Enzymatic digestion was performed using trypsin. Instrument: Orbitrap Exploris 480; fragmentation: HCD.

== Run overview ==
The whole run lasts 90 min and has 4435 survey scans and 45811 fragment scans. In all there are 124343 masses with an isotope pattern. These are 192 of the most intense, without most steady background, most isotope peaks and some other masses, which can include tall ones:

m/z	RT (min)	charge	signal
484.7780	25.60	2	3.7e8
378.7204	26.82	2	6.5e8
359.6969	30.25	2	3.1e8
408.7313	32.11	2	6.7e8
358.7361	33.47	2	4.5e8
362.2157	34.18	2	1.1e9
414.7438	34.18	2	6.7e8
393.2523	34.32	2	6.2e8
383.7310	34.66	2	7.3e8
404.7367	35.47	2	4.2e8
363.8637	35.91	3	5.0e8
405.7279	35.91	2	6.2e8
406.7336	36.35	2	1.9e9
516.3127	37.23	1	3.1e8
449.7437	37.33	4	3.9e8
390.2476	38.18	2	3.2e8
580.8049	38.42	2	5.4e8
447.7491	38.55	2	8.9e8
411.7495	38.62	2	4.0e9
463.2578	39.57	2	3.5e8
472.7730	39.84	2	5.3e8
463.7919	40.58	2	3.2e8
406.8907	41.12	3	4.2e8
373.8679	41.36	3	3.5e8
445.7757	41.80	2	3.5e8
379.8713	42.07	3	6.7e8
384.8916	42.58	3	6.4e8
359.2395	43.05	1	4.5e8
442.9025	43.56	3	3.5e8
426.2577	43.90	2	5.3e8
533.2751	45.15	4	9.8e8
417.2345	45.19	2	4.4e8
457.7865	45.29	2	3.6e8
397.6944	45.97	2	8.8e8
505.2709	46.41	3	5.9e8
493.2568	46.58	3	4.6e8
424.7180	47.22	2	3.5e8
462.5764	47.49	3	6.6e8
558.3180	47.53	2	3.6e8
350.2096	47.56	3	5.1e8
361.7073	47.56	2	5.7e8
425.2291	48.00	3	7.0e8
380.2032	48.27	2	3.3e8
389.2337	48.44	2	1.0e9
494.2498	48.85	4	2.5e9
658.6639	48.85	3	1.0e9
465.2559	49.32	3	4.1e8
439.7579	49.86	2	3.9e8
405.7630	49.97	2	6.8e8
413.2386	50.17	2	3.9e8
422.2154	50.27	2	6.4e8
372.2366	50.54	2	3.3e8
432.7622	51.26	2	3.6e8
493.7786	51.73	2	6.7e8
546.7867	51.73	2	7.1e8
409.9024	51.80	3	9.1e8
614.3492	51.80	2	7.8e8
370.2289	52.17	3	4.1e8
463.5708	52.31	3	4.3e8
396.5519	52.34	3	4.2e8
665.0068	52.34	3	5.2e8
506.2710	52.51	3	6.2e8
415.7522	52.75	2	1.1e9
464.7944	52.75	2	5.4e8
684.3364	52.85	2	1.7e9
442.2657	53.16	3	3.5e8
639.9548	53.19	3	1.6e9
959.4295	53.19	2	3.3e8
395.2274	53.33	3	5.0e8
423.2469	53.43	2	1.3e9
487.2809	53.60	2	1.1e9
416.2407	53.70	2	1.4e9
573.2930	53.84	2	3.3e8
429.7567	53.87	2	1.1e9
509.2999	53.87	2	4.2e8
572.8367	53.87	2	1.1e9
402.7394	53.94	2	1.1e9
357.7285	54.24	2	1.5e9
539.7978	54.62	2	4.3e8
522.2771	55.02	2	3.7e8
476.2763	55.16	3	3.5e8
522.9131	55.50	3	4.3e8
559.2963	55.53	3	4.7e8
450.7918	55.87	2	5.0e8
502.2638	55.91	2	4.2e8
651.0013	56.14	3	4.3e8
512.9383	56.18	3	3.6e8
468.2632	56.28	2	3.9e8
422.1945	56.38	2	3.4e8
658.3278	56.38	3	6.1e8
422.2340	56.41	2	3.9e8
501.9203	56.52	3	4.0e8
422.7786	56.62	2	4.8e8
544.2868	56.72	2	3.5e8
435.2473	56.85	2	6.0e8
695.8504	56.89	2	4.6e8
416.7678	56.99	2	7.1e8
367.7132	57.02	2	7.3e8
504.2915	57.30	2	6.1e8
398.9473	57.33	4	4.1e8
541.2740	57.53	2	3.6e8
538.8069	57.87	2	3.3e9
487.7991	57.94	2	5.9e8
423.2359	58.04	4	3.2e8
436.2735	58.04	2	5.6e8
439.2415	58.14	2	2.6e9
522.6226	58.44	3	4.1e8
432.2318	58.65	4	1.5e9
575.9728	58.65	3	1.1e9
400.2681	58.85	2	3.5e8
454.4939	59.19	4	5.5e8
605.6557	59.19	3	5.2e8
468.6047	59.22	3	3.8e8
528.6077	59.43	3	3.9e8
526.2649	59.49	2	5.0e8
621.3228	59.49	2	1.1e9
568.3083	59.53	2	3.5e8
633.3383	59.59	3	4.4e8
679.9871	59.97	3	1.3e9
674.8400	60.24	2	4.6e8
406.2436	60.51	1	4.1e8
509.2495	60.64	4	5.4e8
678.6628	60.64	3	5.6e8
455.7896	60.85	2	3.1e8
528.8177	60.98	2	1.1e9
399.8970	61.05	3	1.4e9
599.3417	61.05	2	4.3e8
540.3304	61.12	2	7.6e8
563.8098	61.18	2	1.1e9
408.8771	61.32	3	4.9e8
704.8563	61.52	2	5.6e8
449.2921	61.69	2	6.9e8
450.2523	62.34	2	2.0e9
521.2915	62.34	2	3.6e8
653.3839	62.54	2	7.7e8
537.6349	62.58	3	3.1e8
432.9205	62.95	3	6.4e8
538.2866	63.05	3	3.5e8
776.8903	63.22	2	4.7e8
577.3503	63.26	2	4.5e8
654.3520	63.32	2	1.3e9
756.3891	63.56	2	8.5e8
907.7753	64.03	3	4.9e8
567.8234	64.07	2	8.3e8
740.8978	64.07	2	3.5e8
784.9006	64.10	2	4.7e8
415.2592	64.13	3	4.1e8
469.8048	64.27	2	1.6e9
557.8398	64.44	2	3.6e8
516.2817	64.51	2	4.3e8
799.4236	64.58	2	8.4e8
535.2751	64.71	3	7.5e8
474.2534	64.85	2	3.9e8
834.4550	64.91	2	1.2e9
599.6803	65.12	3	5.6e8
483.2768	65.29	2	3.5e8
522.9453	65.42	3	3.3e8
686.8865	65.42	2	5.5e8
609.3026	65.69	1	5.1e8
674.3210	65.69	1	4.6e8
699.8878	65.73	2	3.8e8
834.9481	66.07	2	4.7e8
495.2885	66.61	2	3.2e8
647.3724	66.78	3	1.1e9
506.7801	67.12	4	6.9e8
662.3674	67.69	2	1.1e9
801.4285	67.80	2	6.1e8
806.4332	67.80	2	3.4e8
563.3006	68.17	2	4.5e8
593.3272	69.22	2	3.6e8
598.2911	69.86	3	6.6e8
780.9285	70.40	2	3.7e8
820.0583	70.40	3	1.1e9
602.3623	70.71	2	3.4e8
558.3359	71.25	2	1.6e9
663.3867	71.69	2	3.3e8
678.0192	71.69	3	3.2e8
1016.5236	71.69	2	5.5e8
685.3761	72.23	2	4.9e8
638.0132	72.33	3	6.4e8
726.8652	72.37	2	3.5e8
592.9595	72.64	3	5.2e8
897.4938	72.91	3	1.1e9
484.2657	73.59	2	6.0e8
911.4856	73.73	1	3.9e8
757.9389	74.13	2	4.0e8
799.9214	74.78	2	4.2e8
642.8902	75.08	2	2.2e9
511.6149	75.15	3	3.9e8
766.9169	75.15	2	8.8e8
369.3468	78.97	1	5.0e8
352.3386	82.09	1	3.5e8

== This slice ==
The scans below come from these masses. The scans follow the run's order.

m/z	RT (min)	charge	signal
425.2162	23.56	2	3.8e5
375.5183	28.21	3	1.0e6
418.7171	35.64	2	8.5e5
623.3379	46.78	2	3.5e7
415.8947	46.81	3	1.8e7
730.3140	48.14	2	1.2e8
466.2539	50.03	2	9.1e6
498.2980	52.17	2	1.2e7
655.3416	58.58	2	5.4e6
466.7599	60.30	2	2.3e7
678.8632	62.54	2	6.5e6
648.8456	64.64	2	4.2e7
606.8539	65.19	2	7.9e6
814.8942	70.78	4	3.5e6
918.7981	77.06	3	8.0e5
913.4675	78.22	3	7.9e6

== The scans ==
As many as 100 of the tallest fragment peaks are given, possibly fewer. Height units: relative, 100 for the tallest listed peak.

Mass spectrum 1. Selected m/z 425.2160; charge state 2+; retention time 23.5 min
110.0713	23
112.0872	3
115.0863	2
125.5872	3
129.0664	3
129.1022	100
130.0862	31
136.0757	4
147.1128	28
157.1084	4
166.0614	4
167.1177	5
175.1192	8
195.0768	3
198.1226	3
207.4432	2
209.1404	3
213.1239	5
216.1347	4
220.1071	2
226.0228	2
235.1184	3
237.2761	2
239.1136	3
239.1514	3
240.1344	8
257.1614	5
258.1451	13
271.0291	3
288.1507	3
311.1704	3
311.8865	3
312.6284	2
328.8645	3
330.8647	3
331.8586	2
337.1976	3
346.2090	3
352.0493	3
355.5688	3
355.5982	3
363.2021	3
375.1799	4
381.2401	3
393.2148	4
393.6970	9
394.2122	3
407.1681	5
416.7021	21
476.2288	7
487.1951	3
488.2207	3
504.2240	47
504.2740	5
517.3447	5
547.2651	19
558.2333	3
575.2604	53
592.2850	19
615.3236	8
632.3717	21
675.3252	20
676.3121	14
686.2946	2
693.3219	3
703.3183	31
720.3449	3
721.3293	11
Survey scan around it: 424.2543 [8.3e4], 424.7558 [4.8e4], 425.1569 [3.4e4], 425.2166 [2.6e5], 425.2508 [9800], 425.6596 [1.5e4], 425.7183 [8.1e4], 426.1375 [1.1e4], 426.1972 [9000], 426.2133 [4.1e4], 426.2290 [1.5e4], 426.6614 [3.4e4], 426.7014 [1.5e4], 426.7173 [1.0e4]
Likeliest peptide: RMSEAQK
Confidence: secure, 99%
Matched peaks:
y1-H2O+ 129.1022
b5+ 575.2604
b4+ 504.2240
b6+ 703.3183
y1-NH3+ 130.0862
y1+ 147.1128
precursor-NH3++ 416.7021
a6+ 675.3252
a5+ 547.2651
y2-NH3+ 258.1451
a4+ 476.2288
y2-H2O+ 257.1614
b3+ 375.1799
y6+ 693.3219
b4-NH3+ 487.1951
b2+ 288.1507
y3+ 346.2090
b5-NH3+ 558.2333
immonium R-NH3 112.0872
b6-NH3+ 686.2946

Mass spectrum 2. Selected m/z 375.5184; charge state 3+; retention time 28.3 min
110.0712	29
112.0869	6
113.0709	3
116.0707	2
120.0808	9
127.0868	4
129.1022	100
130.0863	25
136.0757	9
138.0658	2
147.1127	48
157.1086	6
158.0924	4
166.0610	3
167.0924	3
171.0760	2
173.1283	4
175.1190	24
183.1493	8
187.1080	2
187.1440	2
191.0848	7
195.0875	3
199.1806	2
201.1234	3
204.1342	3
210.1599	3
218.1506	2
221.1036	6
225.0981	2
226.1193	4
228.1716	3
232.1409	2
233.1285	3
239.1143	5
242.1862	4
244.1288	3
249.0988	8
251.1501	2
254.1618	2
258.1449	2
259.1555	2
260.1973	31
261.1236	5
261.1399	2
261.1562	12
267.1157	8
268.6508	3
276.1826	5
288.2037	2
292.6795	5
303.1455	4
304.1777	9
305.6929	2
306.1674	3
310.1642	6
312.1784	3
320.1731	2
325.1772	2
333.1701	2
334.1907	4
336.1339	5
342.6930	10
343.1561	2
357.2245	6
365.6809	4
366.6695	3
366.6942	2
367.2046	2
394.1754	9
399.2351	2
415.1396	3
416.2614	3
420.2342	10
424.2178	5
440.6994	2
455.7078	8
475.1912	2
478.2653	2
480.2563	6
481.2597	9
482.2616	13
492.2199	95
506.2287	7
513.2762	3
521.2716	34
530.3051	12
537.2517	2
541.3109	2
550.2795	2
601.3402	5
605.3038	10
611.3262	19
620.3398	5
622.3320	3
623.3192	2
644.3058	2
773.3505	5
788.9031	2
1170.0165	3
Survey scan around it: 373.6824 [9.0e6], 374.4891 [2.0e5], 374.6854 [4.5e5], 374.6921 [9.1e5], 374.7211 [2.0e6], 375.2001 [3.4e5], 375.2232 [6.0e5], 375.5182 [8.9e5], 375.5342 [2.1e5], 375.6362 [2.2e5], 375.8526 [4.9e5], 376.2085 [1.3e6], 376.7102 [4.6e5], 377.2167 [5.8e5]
Likeliest peptide: no peptide assigned

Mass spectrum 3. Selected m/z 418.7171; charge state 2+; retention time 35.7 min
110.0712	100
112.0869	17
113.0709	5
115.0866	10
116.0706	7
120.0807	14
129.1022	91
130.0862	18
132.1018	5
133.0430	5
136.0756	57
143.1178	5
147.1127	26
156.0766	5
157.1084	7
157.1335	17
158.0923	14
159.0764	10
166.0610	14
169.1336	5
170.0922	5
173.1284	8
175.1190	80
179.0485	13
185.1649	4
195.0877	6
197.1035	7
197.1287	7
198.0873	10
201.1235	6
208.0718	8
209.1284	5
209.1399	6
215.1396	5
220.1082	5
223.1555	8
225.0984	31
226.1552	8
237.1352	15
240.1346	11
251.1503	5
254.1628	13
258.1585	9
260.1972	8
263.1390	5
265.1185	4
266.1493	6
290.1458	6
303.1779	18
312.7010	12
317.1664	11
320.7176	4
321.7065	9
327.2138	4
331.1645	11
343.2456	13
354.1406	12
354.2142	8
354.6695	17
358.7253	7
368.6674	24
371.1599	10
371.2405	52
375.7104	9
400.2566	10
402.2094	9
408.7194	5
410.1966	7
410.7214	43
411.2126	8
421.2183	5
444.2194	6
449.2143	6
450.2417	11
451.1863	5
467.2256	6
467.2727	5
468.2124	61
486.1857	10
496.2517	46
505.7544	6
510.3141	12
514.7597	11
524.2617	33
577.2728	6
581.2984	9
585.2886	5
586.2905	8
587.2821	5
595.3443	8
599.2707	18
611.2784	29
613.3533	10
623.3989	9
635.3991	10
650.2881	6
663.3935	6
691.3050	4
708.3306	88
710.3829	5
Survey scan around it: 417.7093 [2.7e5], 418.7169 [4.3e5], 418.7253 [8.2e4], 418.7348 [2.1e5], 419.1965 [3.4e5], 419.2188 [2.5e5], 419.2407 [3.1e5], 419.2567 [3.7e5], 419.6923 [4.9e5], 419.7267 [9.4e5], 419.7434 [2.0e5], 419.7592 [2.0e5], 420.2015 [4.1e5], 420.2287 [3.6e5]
Likeliest peptide: KPDGTYR
Confidence: probable, 95%
Matched peaks:
y6+ 708.3306
y1+ 175.1190
immonium Y 136.0756
y4+ 496.2517
y5+ 611.2784
y6++ 354.6695
immonium R-NH3 112.0869
y1-NH3+ 158.0923
b2+ 226.1552
y1-H2O+ 157.1084
y3-H2O+ 421.2183
b2-NH3+ 209.1284
y6-NH3+ 691.3050

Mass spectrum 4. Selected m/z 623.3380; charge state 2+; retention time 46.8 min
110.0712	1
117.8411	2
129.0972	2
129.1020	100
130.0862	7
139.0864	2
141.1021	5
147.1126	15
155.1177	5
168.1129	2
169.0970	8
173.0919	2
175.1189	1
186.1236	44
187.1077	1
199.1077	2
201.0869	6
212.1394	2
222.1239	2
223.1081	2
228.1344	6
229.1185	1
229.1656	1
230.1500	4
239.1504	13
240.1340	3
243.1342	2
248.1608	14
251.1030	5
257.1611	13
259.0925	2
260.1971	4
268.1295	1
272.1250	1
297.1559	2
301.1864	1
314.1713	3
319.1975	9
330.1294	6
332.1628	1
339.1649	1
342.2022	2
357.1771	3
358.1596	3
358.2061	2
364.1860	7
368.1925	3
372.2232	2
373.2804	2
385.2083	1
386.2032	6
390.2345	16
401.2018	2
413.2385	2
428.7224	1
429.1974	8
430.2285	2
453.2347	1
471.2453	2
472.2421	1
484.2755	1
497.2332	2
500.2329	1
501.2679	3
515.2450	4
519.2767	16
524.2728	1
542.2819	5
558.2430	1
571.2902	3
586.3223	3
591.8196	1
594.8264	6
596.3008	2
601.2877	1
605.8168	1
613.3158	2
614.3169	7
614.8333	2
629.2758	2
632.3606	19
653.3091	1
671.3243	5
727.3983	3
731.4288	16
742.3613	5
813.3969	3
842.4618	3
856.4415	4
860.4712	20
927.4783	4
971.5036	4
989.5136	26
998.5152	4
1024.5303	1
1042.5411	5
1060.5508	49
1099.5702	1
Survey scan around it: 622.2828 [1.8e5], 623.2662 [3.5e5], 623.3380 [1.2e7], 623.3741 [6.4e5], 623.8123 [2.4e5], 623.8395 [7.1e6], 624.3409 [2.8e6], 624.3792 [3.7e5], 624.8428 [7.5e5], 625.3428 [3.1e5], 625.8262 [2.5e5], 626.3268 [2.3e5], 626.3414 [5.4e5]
Likeliest peptide: GKAEEVIEAATK
Confidence: secure, 99%
Matched peaks:
y1-H2O+ 129.1020
y10+ 1060.5508
b2+ 186.1236
y9+ 989.5136
y8+ 860.4712
y6+ 632.3606
y4+ 390.2345
y7+ 731.4288
y5+ 519.2767
y1+ 147.1126
y2+ 248.1608
b3-H2O+ 239.1504
b3+ 257.1611
y3+ 319.1975
AEEV internal 429.1974
b2-NH3+ 169.0970
b6+ 614.3169
y1-NH3+ 130.0862
b4+ 386.2032
y11++ 594.8264
AE internal 201.0869
AEE internal 330.1294
y10-H2O+ 1042.5411
b10+ 998.5152
y9-H2O+ 971.5036
b9+ 927.4783
y2-H2O+ 230.1500
b8+ 856.4415
b5+ 515.2450
b7+ 727.3983
y8-H2O+ 842.4618
b3-NH3+ 240.1340
a6+ 586.3223
IEA internal 314.1713
y5-H2O+ 501.2679
b4-H2O+ 368.1925
EEV internal 358.1596
EEVI internal 471.2453
AT internal 173.0919
b2-H2O+ 168.1129
VIEA internal 413.2385
b6-H2O+ 596.3008
b5-H2O+ 497.2332
IE internal 243.1342
a4+ 358.2061
EVI internal 342.2022
EE internal 259.0925
y4-H2O+ 372.2232
IEAA internal 385.2083
EV internal 229.1185
b11+ 1099.5702
EAA internal 272.1250
b8++ 428.7224
a3+ 229.1656
y3-H2O+ 301.1864

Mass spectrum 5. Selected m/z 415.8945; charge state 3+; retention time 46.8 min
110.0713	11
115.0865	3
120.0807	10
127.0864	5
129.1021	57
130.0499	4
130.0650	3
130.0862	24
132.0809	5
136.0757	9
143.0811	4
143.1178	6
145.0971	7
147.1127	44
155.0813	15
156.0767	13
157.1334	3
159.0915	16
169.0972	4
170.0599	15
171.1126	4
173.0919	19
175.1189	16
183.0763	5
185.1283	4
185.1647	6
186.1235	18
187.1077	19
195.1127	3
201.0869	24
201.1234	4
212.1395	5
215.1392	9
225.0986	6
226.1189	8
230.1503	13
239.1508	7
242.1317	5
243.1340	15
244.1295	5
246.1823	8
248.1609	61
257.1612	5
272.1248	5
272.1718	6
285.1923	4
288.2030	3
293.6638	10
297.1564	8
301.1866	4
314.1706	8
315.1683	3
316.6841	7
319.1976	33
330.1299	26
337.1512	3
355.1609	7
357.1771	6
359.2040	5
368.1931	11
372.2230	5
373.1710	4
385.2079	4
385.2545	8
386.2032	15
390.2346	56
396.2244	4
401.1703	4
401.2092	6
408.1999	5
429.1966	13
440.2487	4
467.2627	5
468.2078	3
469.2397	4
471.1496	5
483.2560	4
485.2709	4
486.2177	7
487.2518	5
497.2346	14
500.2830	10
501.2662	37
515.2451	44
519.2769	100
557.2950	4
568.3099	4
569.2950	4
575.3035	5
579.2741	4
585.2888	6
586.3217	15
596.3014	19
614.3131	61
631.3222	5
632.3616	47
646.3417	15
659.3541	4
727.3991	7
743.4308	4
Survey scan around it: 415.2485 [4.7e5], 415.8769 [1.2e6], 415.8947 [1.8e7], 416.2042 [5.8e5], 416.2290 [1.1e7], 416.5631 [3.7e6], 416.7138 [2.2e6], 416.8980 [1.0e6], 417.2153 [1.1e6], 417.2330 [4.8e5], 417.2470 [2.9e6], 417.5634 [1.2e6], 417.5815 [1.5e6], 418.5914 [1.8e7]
The same neutral mass as scan 4, in a different charge state and at about the same time. Shared peaks include scan 4's b6+, b7+, y1+, y2+, y3+, y4+, y5+ and y6+.
Likeliest peptide: GKAEEVIEAATK
Confidence: secure, 99%
Matched peaks:
y5+ 519.2769
y2+ 248.1609
b6+ 614.3131
y1-H2O+ 129.1021
y4+ 390.2346
y6+ 632.3616
y1+ 147.1127
b5+ 515.2451
y5-H2O+ 501.2662
y3+ 319.1976
AEE internal 330.1299
y1-NH3+ 130.0862
AE internal 201.0869
y4-NH3++ 187.1077
AT internal 173.0919
b6-H2O+ 596.3014
b2+ 186.1235
b4+ 386.2032
AT-H2O internal 155.0813
IE internal 243.1340
a6+ 586.3217
b5-H2O+ 497.2346
y2-H2O+ 230.1503
AEEV internal 429.1966
b4-H2O+ 368.1931
b3-H2O++ 120.0807
IE-CO internal 215.1392
AAT-H2O internal 226.1189
IEA internal 314.1706
b3-H2O+ 239.1508
b7+ 727.3991
AT-CO internal 145.0971
y6++ 316.6841
EAA internal 272.1248
y4-H2O+ 372.2230
b3+ 257.1612
a5+ 487.2518
AE-H2O internal 183.0763
AAT internal 244.1295
y3-H2O+ 301.1866
EAAT internal 373.1710
AA internal 143.0811
IEAA internal 385.2079
b2-NH3+ 169.0972
AA-CO internal 115.0865

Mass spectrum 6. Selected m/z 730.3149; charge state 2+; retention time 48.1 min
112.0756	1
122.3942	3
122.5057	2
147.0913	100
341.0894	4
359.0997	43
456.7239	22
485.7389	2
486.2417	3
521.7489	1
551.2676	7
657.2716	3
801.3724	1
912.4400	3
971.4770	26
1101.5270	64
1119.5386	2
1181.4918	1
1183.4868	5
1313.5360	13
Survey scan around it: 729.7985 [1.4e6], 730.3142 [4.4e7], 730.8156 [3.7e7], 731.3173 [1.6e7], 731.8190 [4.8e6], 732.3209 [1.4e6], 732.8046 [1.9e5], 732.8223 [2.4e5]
Likeliest peptide: unassigned

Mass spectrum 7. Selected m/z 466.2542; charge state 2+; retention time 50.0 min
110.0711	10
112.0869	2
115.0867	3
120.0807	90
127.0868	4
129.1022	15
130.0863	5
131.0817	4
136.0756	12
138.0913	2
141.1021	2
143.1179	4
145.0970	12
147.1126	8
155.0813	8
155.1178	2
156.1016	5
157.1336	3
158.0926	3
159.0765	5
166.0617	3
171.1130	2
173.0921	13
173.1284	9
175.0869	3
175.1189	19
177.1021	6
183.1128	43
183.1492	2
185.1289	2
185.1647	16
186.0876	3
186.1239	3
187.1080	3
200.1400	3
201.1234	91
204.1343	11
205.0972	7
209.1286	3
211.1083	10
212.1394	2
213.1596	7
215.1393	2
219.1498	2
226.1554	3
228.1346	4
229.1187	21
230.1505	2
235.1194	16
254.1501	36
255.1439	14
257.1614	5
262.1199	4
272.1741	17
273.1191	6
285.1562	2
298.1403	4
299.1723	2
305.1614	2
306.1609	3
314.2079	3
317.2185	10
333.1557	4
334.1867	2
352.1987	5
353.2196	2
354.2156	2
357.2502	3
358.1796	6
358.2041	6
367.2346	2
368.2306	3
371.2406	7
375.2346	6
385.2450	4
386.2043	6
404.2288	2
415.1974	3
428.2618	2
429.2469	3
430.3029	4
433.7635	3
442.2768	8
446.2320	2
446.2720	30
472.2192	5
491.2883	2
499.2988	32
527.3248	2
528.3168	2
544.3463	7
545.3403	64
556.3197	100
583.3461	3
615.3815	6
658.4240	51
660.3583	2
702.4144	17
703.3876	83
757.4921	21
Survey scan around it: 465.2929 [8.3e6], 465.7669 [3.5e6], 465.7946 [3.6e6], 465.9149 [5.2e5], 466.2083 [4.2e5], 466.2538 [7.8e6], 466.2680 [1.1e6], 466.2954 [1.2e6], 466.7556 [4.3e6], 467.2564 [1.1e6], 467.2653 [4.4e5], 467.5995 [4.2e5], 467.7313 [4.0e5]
Likeliest peptide: EVFGGAVPR
Confidence: secure, 99%
Matched peaks:
y6+ 556.3197
a2+ 201.1234
immonium F 120.0807
y7+ 703.3876
y5+ 499.2988
b2+ 229.1187
y1+ 175.1189
y2+ 272.1741
y2-NH3+ 255.1439
b2-H2O+ 211.1083
y4+ 442.2768
FG internal 205.0972
y3+ 371.2406
FG-CO internal 177.1021
b3-H2O+ 358.1796
b5-H2O+ 472.2192
y7++ 352.1987
AV-CO internal 143.1179
FGGA internal 333.1557
GAV internal 228.1346
FGG internal 262.1199
GGA internal 186.0876
y1-NH3+ 158.0926
b4-H2O+ 415.1974
AV internal 171.1130
GGAV internal 285.1562
immonium R-NH3 112.0869
y3-NH3+ 354.2156

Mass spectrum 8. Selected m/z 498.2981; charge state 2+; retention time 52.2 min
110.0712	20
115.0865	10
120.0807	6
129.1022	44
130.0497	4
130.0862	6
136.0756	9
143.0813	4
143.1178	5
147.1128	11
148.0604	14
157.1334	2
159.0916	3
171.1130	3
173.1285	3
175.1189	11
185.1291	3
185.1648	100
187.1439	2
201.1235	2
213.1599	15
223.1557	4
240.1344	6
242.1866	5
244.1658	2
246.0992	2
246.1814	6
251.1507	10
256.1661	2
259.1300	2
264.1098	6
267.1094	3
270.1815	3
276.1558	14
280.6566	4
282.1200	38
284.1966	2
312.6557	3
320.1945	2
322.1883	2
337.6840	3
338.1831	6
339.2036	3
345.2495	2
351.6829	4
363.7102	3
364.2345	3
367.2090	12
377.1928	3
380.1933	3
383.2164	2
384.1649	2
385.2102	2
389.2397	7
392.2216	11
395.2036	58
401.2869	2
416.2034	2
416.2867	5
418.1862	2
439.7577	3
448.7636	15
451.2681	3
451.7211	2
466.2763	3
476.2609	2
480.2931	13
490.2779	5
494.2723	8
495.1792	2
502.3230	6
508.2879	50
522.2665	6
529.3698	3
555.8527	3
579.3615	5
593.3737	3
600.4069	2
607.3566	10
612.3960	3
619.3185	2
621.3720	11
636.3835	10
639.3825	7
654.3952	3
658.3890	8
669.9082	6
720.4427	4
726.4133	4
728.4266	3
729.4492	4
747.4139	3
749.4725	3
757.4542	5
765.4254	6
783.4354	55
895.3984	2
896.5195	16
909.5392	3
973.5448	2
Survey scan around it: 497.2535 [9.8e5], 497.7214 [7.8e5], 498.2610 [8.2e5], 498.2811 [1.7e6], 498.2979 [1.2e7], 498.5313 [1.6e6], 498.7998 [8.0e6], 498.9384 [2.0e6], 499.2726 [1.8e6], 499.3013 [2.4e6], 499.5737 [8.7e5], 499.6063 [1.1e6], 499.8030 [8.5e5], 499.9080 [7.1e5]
Likeliest peptide: VIGSHILKE
Confidence: secure, 99%
Matched peaks:
a2+ 185.1648
IGSH internal 395.2036
y7+ 783.4354
GSH internal 282.1200
immonium H 110.0712
y8+ 896.5195
y8++ 448.7636
b2+ 213.1599
y1+ 148.0604
y2+ 276.1558
y5-H2O+ 621.3720
y7++ 392.2216
HI internal 251.1507
b6+ 607.3566
b5+ 494.2723
y3+ 389.2397
y5+ 639.3825
y4+ 502.3230
y7-H2O+ 765.4254
GSH-H2O internal 264.1098
SHI internal 338.1831
a6+ 579.3615
IG-CO internal 143.1178
a3+ 242.1866
HI-CO internal 223.1557
y1-H2O+ 130.0497
y6+ 726.4133
b7+ 720.4427
a5+ 466.2763
IG internal 171.1130
b4-H2O+ 339.2036
b3+ 270.1815
y8-H2O++ 439.7577
HIL internal 364.2345
SHIL internal 451.2681
y6++ 363.7102
y5++ 320.1945
y2-NH3+ 259.1300
b5-H2O+ 476.2609
y7-H2O++ 383.2164

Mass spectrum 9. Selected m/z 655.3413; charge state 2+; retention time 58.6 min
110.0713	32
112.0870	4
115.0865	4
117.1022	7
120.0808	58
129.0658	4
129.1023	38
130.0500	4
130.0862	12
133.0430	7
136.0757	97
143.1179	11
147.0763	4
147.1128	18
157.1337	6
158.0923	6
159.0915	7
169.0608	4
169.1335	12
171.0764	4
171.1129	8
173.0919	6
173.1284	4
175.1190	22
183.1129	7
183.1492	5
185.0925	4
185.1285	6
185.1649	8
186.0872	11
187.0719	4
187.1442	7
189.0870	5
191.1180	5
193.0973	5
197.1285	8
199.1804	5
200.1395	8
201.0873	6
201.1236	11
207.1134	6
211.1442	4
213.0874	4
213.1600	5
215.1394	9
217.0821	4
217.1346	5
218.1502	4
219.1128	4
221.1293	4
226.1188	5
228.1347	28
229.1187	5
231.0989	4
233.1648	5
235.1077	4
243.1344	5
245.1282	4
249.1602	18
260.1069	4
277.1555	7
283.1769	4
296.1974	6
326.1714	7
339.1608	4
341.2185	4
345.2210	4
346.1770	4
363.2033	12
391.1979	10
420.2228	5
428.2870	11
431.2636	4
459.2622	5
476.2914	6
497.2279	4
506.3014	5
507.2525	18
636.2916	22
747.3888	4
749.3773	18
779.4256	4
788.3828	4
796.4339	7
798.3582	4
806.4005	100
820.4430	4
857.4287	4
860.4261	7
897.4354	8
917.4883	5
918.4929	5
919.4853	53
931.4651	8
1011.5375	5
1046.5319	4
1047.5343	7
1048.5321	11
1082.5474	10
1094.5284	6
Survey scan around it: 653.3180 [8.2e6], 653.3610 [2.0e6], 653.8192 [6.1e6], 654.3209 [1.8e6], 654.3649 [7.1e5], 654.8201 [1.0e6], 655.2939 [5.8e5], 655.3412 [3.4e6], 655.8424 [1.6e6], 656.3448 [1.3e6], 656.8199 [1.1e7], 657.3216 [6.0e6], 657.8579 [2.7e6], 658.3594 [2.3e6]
Likeliest peptide: GGLYLGLESASSR
Confidence: secure, 99%
Matched peaks:
y8+ 806.4005
immonium Y 136.0757
y9+ 919.4853
b3+ 228.1347
y6+ 636.2916
y1+ 175.1190
y7+ 749.3773
y5+ 507.2525
LY-CO internal 249.1602
a4+ 363.2033
GL-CO internal 143.1179
b11+ 1048.5321
y10+ 1082.5474
b4+ 391.1979
LE-CO internal 215.1394
GL internal 171.1129
a3+ 200.1395
LY internal 277.1555
y1-NH3+ 158.0923
LE internal 243.1344
y4+ 420.2228
ES-CO internal 189.0870
immonium R-NH3 112.0870
ES internal 217.0821
y8-H2O+ 788.3828

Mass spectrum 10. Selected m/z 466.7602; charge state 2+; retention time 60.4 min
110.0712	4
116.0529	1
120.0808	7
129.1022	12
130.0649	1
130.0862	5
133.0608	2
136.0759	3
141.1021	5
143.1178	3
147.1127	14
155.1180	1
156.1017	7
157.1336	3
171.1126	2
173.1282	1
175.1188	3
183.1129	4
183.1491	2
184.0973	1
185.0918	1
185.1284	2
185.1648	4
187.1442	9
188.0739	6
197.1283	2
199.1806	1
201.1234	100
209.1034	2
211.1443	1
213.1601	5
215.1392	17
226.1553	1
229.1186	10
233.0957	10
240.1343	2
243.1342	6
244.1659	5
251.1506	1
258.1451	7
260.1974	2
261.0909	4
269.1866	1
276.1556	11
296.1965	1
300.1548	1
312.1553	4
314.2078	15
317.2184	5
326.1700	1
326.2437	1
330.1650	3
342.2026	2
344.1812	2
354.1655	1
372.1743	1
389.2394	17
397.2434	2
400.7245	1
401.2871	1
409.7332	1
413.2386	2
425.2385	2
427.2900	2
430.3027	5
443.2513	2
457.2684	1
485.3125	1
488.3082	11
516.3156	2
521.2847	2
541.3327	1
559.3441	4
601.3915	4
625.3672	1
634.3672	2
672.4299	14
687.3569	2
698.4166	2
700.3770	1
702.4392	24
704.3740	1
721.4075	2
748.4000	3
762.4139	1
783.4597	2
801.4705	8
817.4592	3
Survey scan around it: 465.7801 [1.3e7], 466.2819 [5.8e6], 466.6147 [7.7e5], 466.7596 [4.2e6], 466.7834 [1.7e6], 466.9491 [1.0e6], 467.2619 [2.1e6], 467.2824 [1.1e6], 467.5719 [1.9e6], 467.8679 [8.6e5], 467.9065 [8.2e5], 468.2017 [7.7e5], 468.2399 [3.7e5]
Likeliest peptide: MELELGLK
Confidence: secure, 99%
Matched peaks:
y1+ 147.1127
y6+ 672.4299
y1-H2O+ 129.1022
a2+ 233.0957
y7+ 801.4705
y3+ 317.2184
y1-NH3+ 130.0862
y4+ 430.3027
b2+ 261.0909
y5+ 559.3441
y7-H2O+ 783.4597
y2+ 260.1974
y5-H2O+ 541.3327

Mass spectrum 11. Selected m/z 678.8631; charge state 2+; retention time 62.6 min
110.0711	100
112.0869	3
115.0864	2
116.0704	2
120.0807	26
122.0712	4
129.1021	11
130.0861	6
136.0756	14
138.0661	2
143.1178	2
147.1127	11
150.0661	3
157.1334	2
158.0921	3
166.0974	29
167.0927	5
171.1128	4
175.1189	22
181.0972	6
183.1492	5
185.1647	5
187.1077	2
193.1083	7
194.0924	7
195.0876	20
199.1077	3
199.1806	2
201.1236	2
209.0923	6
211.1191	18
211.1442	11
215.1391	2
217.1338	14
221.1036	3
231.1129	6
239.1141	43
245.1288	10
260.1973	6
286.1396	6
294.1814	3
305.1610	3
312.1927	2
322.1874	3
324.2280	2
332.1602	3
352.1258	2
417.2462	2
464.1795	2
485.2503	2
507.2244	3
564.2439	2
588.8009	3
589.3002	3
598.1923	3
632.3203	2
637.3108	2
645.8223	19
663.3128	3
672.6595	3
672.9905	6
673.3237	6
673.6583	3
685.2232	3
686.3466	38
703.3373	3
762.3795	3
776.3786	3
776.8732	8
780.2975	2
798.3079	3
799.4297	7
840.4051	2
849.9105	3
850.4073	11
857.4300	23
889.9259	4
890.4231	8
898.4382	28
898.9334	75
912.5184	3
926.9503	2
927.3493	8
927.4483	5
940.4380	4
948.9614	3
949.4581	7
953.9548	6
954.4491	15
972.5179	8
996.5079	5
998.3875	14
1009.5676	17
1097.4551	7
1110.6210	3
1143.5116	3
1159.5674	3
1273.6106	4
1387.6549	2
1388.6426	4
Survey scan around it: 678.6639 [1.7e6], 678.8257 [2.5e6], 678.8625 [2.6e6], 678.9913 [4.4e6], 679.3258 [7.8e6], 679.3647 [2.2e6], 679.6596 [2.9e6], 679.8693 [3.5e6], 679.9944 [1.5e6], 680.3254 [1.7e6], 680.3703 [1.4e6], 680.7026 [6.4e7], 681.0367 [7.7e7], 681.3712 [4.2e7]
Likeliest peptide: GDLVPLVVGC(cam)AEK
Confidence: favoured, 75%
Matched peaks:
y1-H2O+ 129.1021
y1+ 147.1127
y9+ 972.5179
b3+ 286.1396
y1-NH3+ 130.0861
y4+ 507.2244
y7+ 762.3795
y6++ 332.1602
y6+ 663.3128
y5+ 564.2439

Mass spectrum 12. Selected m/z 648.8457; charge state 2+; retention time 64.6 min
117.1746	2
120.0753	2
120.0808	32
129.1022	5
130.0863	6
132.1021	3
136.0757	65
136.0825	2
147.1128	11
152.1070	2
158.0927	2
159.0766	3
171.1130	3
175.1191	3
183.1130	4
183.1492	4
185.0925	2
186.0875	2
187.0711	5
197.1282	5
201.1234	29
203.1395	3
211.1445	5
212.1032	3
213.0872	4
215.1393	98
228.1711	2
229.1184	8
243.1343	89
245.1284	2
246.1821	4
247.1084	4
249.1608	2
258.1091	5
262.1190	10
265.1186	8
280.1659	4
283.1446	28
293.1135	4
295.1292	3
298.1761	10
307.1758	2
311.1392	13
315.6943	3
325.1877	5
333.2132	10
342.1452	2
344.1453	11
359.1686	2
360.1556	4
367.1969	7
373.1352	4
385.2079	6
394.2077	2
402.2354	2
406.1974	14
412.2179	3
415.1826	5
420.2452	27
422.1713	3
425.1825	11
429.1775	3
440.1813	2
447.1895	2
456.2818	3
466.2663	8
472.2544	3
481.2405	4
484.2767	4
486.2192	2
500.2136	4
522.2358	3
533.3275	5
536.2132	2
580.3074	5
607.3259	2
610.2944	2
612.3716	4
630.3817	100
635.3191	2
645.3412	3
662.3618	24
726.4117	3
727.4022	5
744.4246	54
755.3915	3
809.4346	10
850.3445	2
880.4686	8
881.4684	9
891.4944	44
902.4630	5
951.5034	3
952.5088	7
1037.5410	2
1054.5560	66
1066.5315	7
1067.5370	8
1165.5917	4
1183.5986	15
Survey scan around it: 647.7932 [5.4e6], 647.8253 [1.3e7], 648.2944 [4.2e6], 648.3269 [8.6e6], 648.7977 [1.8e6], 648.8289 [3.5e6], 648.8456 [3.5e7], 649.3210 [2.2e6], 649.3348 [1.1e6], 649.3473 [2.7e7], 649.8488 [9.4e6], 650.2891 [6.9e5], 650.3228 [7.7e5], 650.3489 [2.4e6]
Likeliest peptide: LEYFNPLSSVK
Confidence: secure, 99%
Matched peaks:
y6+ 630.3817
a2+ 215.1393
b2+ 243.1343
y9+ 1054.5560
immonium Y 136.0757
y7+ 744.4246
y8+ 891.4944
immonium F 120.0808
LS internal 201.1234
YF-CO internal 283.1446
y4+ 420.2452
y10+ 1183.5986
b3+ 406.1974
YF internal 311.1392
YFN internal 425.1825
y1+ 147.1128
y3+ 333.2132
FN internal 262.1190
PLS internal 298.1761
EY-CO internal 265.1186
PLSS internal 385.2079
y1-NH3+ 130.0863
y7-NH3+ 727.4022
y5+ 533.3275
y1-H2O+ 129.1022
PL internal 211.1445
NPL internal 325.1877
PLS-H2O internal 280.1659
PL-CO internal 183.1492
y10-H2O+ 1165.5917
EY internal 293.1135
PLSSV internal 484.2767
y6-H2O+ 612.3716
LS-H2O internal 183.1130
y2+ 246.1821
NP internal 212.1032
YFNP internal 522.2358
NPLS internal 412.2179
y6++ 315.6943
FNPL internal 472.2544
y7-H2O+ 726.4117
EYF-H2O internal 422.1713
y4-H2O+ 402.2354
y2-H2O+ 228.1711
EYF internal 440.1813
FNP internal 359.1686
Probable second peptide in the scan: DIDAAFPATFAR (2+), giving y1+ 175.1191, b2+ 229.1184, b3+ 344.1453, b4+ 415.1826, b5+ 486.2192, y6+ 662.3618, y7+ 809.4346, y8+ 880.4686, y9+ 951.5034, y10+ 1066.5315

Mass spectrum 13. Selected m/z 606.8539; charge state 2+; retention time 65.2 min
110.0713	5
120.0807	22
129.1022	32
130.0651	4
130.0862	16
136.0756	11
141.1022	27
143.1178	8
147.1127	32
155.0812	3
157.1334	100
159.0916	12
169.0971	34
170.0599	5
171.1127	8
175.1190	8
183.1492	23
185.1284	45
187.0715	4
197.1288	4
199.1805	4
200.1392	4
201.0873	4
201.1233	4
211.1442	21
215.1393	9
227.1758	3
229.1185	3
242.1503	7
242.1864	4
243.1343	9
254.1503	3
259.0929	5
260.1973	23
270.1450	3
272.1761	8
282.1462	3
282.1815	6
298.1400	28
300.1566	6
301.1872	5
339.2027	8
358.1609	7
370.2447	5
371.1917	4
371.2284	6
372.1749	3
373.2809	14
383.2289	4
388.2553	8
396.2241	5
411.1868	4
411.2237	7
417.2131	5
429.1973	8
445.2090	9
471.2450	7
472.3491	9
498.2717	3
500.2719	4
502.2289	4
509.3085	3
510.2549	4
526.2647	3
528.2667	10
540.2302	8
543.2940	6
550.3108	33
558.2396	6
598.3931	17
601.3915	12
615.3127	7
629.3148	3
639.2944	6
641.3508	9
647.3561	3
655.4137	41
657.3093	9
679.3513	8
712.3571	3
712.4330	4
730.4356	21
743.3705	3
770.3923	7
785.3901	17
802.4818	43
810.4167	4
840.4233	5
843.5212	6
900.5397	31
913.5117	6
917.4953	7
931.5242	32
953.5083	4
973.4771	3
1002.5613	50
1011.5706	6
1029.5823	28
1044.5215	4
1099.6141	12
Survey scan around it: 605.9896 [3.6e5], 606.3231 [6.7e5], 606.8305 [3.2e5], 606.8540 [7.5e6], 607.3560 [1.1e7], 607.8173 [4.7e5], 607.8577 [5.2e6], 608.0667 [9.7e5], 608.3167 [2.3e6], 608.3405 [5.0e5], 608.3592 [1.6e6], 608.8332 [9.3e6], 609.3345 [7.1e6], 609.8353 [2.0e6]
Likeliest peptide: LPAEFGPLQLK
Confidence: secure, 99%
Matched peaks:
y9+ 1002.5613
y7+ 802.4818
y6+ 655.4137
y10++ 550.3108
y8+ 931.5242
y1-H2O+ 129.1022
y1+ 147.1127
PAE internal 298.1400
a2+ 183.1492
y2+ 260.1973
immonium F 120.0807
b2+ 211.1442
y5+ 598.3931
y1-NH3+ 130.0862
y10+ 1099.6141
PAEF internal 445.2090
y3+ 388.2553
PLQ internal 339.2027
b4+ 411.2237
b6+ 615.3127
b3+ 282.1815
y8-H2O+ 913.5117
y3-NH3+ 371.2284
GPLQ internal 396.2241
y3-H2O+ 370.2447
PAEFG internal 502.2289
b9+ 953.5083
y2-H2O+ 242.1864
a4+ 383.2289
Probable second peptide in the scan: VAAYYMDILR (2+), giving b2+ 171.1127, y1+ 175.1190, b3+ 242.1503, y5+ 647.3561, y6+ 810.4167, y7+ 973.4771, y8+ 1044.5215

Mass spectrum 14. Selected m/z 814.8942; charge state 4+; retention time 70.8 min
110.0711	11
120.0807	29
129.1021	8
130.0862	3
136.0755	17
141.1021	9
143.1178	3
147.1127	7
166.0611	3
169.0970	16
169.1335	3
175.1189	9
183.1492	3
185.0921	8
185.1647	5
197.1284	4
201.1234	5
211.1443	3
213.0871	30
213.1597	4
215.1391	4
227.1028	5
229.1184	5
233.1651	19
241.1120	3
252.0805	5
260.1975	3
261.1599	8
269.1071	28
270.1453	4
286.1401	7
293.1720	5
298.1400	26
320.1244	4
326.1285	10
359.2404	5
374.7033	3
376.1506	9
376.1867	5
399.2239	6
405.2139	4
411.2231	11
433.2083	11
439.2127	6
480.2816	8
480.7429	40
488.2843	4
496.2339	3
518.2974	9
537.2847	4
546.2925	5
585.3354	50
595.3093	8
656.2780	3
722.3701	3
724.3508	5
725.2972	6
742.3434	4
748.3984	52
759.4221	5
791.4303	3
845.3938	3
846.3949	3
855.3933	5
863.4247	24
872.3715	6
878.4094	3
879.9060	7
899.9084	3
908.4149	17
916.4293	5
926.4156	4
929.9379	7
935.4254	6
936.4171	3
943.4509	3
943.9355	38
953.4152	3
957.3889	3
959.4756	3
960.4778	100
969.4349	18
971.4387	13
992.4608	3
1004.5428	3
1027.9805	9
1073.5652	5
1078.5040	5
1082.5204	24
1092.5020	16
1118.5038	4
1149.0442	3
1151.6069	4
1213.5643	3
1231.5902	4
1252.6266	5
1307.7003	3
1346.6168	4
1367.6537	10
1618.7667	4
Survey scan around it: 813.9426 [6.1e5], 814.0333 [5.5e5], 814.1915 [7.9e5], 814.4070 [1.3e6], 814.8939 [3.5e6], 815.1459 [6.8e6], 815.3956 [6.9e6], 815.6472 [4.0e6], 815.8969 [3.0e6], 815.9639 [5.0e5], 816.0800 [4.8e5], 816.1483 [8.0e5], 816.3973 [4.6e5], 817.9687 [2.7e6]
Likeliest peptide: MHGLGNDFVFIDHFQGAPAELPDYPELAR
Confidence: secure, 99%
Matched peaks:
y8+ 960.4778
y6+ 748.3984
y5+ 585.3354
y8++ 480.7429
b17++ 943.9355
PD internal 213.0871
immonium F 120.0807
b2+ 269.1071
PAE internal 298.1400
y7+ 863.4247
FI-CO internal 233.1651
b16++ 908.4149
immonium Y 136.0755
AP internal 169.0970
b20++ 1092.5020
b9+ 971.4387
PAEL internal 411.2231
immonium H 110.0711
b3+ 326.1285
y1+ 175.1189
AP-CO internal 141.1021
PDY internal 376.1506
b19++ 1027.9805
PD-CO internal 185.0921
FI internal 261.1599
b15++ 879.9060
b8+ 872.3715
b7+ 725.2972
b4+ 439.2127
b17-NH3++ 935.4254
y3+ 359.2404
PE internal 227.1028
FID internal 376.1867
ID internal 229.1184
ID-CO internal 201.1234
y9+ 1073.5652
y5++ 293.1720
b12+ 1346.6168
b13++ 742.3434
b11+ 1231.5902
b10+ 1118.5038
y4+ 488.2843
y9++ 537.2847
LP-CO internal 183.1492
b18++ 992.4608
a2+ 241.1120
b21++ 1149.0442
LP internal 211.1443
b5+ 496.2339
y8-NH3+ 943.4509
y7-NH3+ 846.3949
b16-NH3++ 899.9084
y6++ 374.7033

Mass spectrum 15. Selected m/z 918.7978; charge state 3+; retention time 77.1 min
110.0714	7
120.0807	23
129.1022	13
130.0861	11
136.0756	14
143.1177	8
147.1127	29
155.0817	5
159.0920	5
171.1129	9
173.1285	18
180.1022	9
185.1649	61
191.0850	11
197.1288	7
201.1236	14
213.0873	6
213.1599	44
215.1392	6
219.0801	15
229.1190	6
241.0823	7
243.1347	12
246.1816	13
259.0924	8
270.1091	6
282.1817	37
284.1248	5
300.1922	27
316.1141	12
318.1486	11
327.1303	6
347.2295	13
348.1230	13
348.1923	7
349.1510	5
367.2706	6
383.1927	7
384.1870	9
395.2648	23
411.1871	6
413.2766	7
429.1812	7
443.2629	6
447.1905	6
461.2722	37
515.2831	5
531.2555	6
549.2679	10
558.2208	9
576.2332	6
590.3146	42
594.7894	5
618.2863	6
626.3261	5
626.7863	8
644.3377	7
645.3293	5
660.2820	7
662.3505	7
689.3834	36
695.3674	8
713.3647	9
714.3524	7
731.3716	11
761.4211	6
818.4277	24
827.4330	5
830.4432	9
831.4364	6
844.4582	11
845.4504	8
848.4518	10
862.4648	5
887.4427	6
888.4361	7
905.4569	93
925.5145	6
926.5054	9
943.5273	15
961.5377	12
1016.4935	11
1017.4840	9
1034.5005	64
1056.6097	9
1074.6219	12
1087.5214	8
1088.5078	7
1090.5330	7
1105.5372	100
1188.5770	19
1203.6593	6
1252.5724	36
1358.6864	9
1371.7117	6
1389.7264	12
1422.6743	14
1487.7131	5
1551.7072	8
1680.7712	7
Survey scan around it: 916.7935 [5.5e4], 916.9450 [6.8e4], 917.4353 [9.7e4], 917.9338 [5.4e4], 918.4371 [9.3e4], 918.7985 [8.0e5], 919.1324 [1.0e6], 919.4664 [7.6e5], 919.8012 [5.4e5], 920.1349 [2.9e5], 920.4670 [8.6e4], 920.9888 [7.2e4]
Likeliest peptide: LVSIFNSSLIEEGLM(ox)AESEVENTVK
Confidence: secure, 99%
Matched peaks:
y10+ 1105.5372
y8+ 905.4569
y9+ 1034.5005
a2+ 185.1649
b2+ 213.1599
y5+ 590.3146
y4+ 461.2722
b3-H2O+ 282.1817
y11+ 1252.5724
y6+ 689.3834
y1+ 147.1127
b3+ 300.1922
y7+ 818.4277
immonium F 120.0807
b4-H2O+ 395.2648
y11-CH4SO+ 1188.5770
SI-CO internal 173.1285
b9-H2O+ 943.5273
M(ox)A internal 219.0801
SI internal 201.1236
y13+ 1422.6743
y3+ 347.2295
y1-H2O+ 129.1022
M(ox)AE internal 348.1230
y2+ 246.1816
b10+ 1074.6219
b13+ 1389.7264
b9+ 961.5377
IE internal 243.1347
EEG internal 316.1141
M(ox)A-CO internal 191.0850
y9-H2O+ 1016.4935
GLM(ox) internal 318.1486
y1-NH3+ 130.0861
b8+ 848.4518
b10-H2O+ 1056.6097
b8-H2O+ 830.4432
GL internal 171.1129
y13-CH4SO+ 1358.6864
y10-H2O+ 1087.5214
EE internal 259.0924
y11++ 626.7863
GL-CO internal 143.1177
y8-NH3+ 888.4361
y15+ 1680.7712
SIF internal 348.1923
b4+ 413.2766
y10-NH3+ 1088.5078
EE-H2O internal 241.0823
b7+ 761.4211
b13-H2O+ 1371.7117
IE-CO internal 215.1392
EGLM(ox) internal 447.1905
EV internal 229.1190
y4-H2O+ 443.2629
y8-H2O+ 887.4427
b11+ 1203.6593
y11-CH4SO++ 594.7894
FNS internal 349.1510

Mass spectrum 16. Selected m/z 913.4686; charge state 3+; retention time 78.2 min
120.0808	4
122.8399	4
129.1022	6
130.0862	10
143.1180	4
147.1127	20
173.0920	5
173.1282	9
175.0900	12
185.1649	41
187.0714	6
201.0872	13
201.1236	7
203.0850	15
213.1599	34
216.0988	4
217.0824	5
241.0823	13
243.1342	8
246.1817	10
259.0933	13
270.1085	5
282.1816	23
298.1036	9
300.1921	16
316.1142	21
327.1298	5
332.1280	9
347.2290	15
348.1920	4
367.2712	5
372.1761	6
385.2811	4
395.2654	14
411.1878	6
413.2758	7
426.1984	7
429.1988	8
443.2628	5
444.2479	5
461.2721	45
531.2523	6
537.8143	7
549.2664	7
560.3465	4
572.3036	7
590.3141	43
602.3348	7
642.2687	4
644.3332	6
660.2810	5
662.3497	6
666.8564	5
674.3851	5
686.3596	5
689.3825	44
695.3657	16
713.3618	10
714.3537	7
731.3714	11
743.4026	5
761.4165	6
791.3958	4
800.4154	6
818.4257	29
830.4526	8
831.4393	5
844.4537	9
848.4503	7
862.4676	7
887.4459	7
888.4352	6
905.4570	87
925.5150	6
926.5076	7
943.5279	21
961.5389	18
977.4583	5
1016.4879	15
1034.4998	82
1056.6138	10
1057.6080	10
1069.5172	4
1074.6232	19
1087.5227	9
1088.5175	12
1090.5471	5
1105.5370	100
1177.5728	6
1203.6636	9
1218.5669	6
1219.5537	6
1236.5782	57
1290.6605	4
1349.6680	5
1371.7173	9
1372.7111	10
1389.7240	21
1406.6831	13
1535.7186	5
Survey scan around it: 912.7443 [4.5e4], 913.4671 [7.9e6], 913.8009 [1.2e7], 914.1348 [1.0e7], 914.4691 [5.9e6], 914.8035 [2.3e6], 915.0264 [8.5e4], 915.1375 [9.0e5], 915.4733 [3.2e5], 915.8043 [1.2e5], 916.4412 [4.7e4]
Against scan 15, the neutral mass is about 15.99 Da lighter. The peaks in common include that scan's y3+, y4+, y5+, y6+, y7+, y8+, y9+ and y10+. Shifted by that mass: that scan's y11+ to 1236.5782, y13+ to 1406.6831.
Likeliest peptide: LVSIFNSSLIEEGLMAESEVENTVK
Confidence: secure, 99%
Matched peaks:
y10+ 1105.5370
y8+ 905.4570
y9+ 1034.4998
y11+ 1236.5782
y4+ 461.2721
y6+ 689.3825
y5+ 590.3141
a2+ 185.1649
b2+ 213.1599
y7+ 818.4257
b3-H2O+ 282.1816
b13+ 1389.7240
b9-H2O+ 943.5279
EEG internal 316.1142
y1+ 147.1127
b10+ 1074.6232
b9+ 961.5389
b3+ 300.1921
MA internal 203.0850
y3+ 347.2290
y9-H2O+ 1016.4879
b4-H2O+ 395.2654
y13+ 1406.6831
EE-H2O internal 241.0823
AE internal 201.0872
EE internal 259.0933
y10-NH3+ 1088.5175
MA-CO internal 175.0900
b13-NH3+ 1372.7111
y1-NH3+ 130.0862
y2+ 246.1817
b10-H2O+ 1056.6138
b10-H2O+ isotope 1057.6080
y10-H2O+ 1087.5227
b13-H2O+ 1371.7173
MAE internal 332.1280
SI-CO internal 173.1282
b11+ 1203.6636
EEG-H2O internal 298.1036
IE internal 243.1342
IEEG internal 429.1988
y5-H2O+ 572.3036
b4+ 413.2758
y8-H2O+ 887.4459
SI internal 201.1236
b8+ 848.4503
y11-H2O+ 1218.5669
y7-H2O+ 800.4154
b7+ 761.4165
y11-NH3+ 1219.5537
EG internal 187.0714
y8-NH3+ 888.4352
IEE internal 372.1761
y1-H2O+ 129.1022
ES internal 217.0824
b6+ 674.3851
y4-H2O+ 443.2628
y12+ 1349.6680
y4-NH3+ 444.2479
AE-CO internal 173.0920
b7-H2O+ 743.4026
y14+ 1535.7186
b5+ 560.3465
NT internal 216.0988
immonium F 120.0808
a4+ 385.2811
SIF internal 348.1920

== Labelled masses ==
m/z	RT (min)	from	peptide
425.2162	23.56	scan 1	RMSEAQK
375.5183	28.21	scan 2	not assigned
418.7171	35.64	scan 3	KPDGTYR
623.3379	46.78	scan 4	GKAEEVIEAATK
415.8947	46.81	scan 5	GKAEEVIEAATK
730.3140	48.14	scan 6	not assigned
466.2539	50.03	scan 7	EVFGGAVPR
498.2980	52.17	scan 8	VIGSHILKE
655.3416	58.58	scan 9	GGLYLGLESASSR
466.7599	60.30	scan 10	MELELGLK
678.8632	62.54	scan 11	GDLVPLVVGC(cam)AEK (uncertain)
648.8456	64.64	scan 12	LEYFNPLSSVK
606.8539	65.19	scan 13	LPAEFGPLQLK
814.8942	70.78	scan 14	MHGLGNDFVFIDHFQGAPAELPDYPELAR
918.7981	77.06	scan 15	LVSIFNSSLIEEGLM(ox)AESEVENTVK
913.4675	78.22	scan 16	LVSIFNSSLIEEGLMAESEVENTVK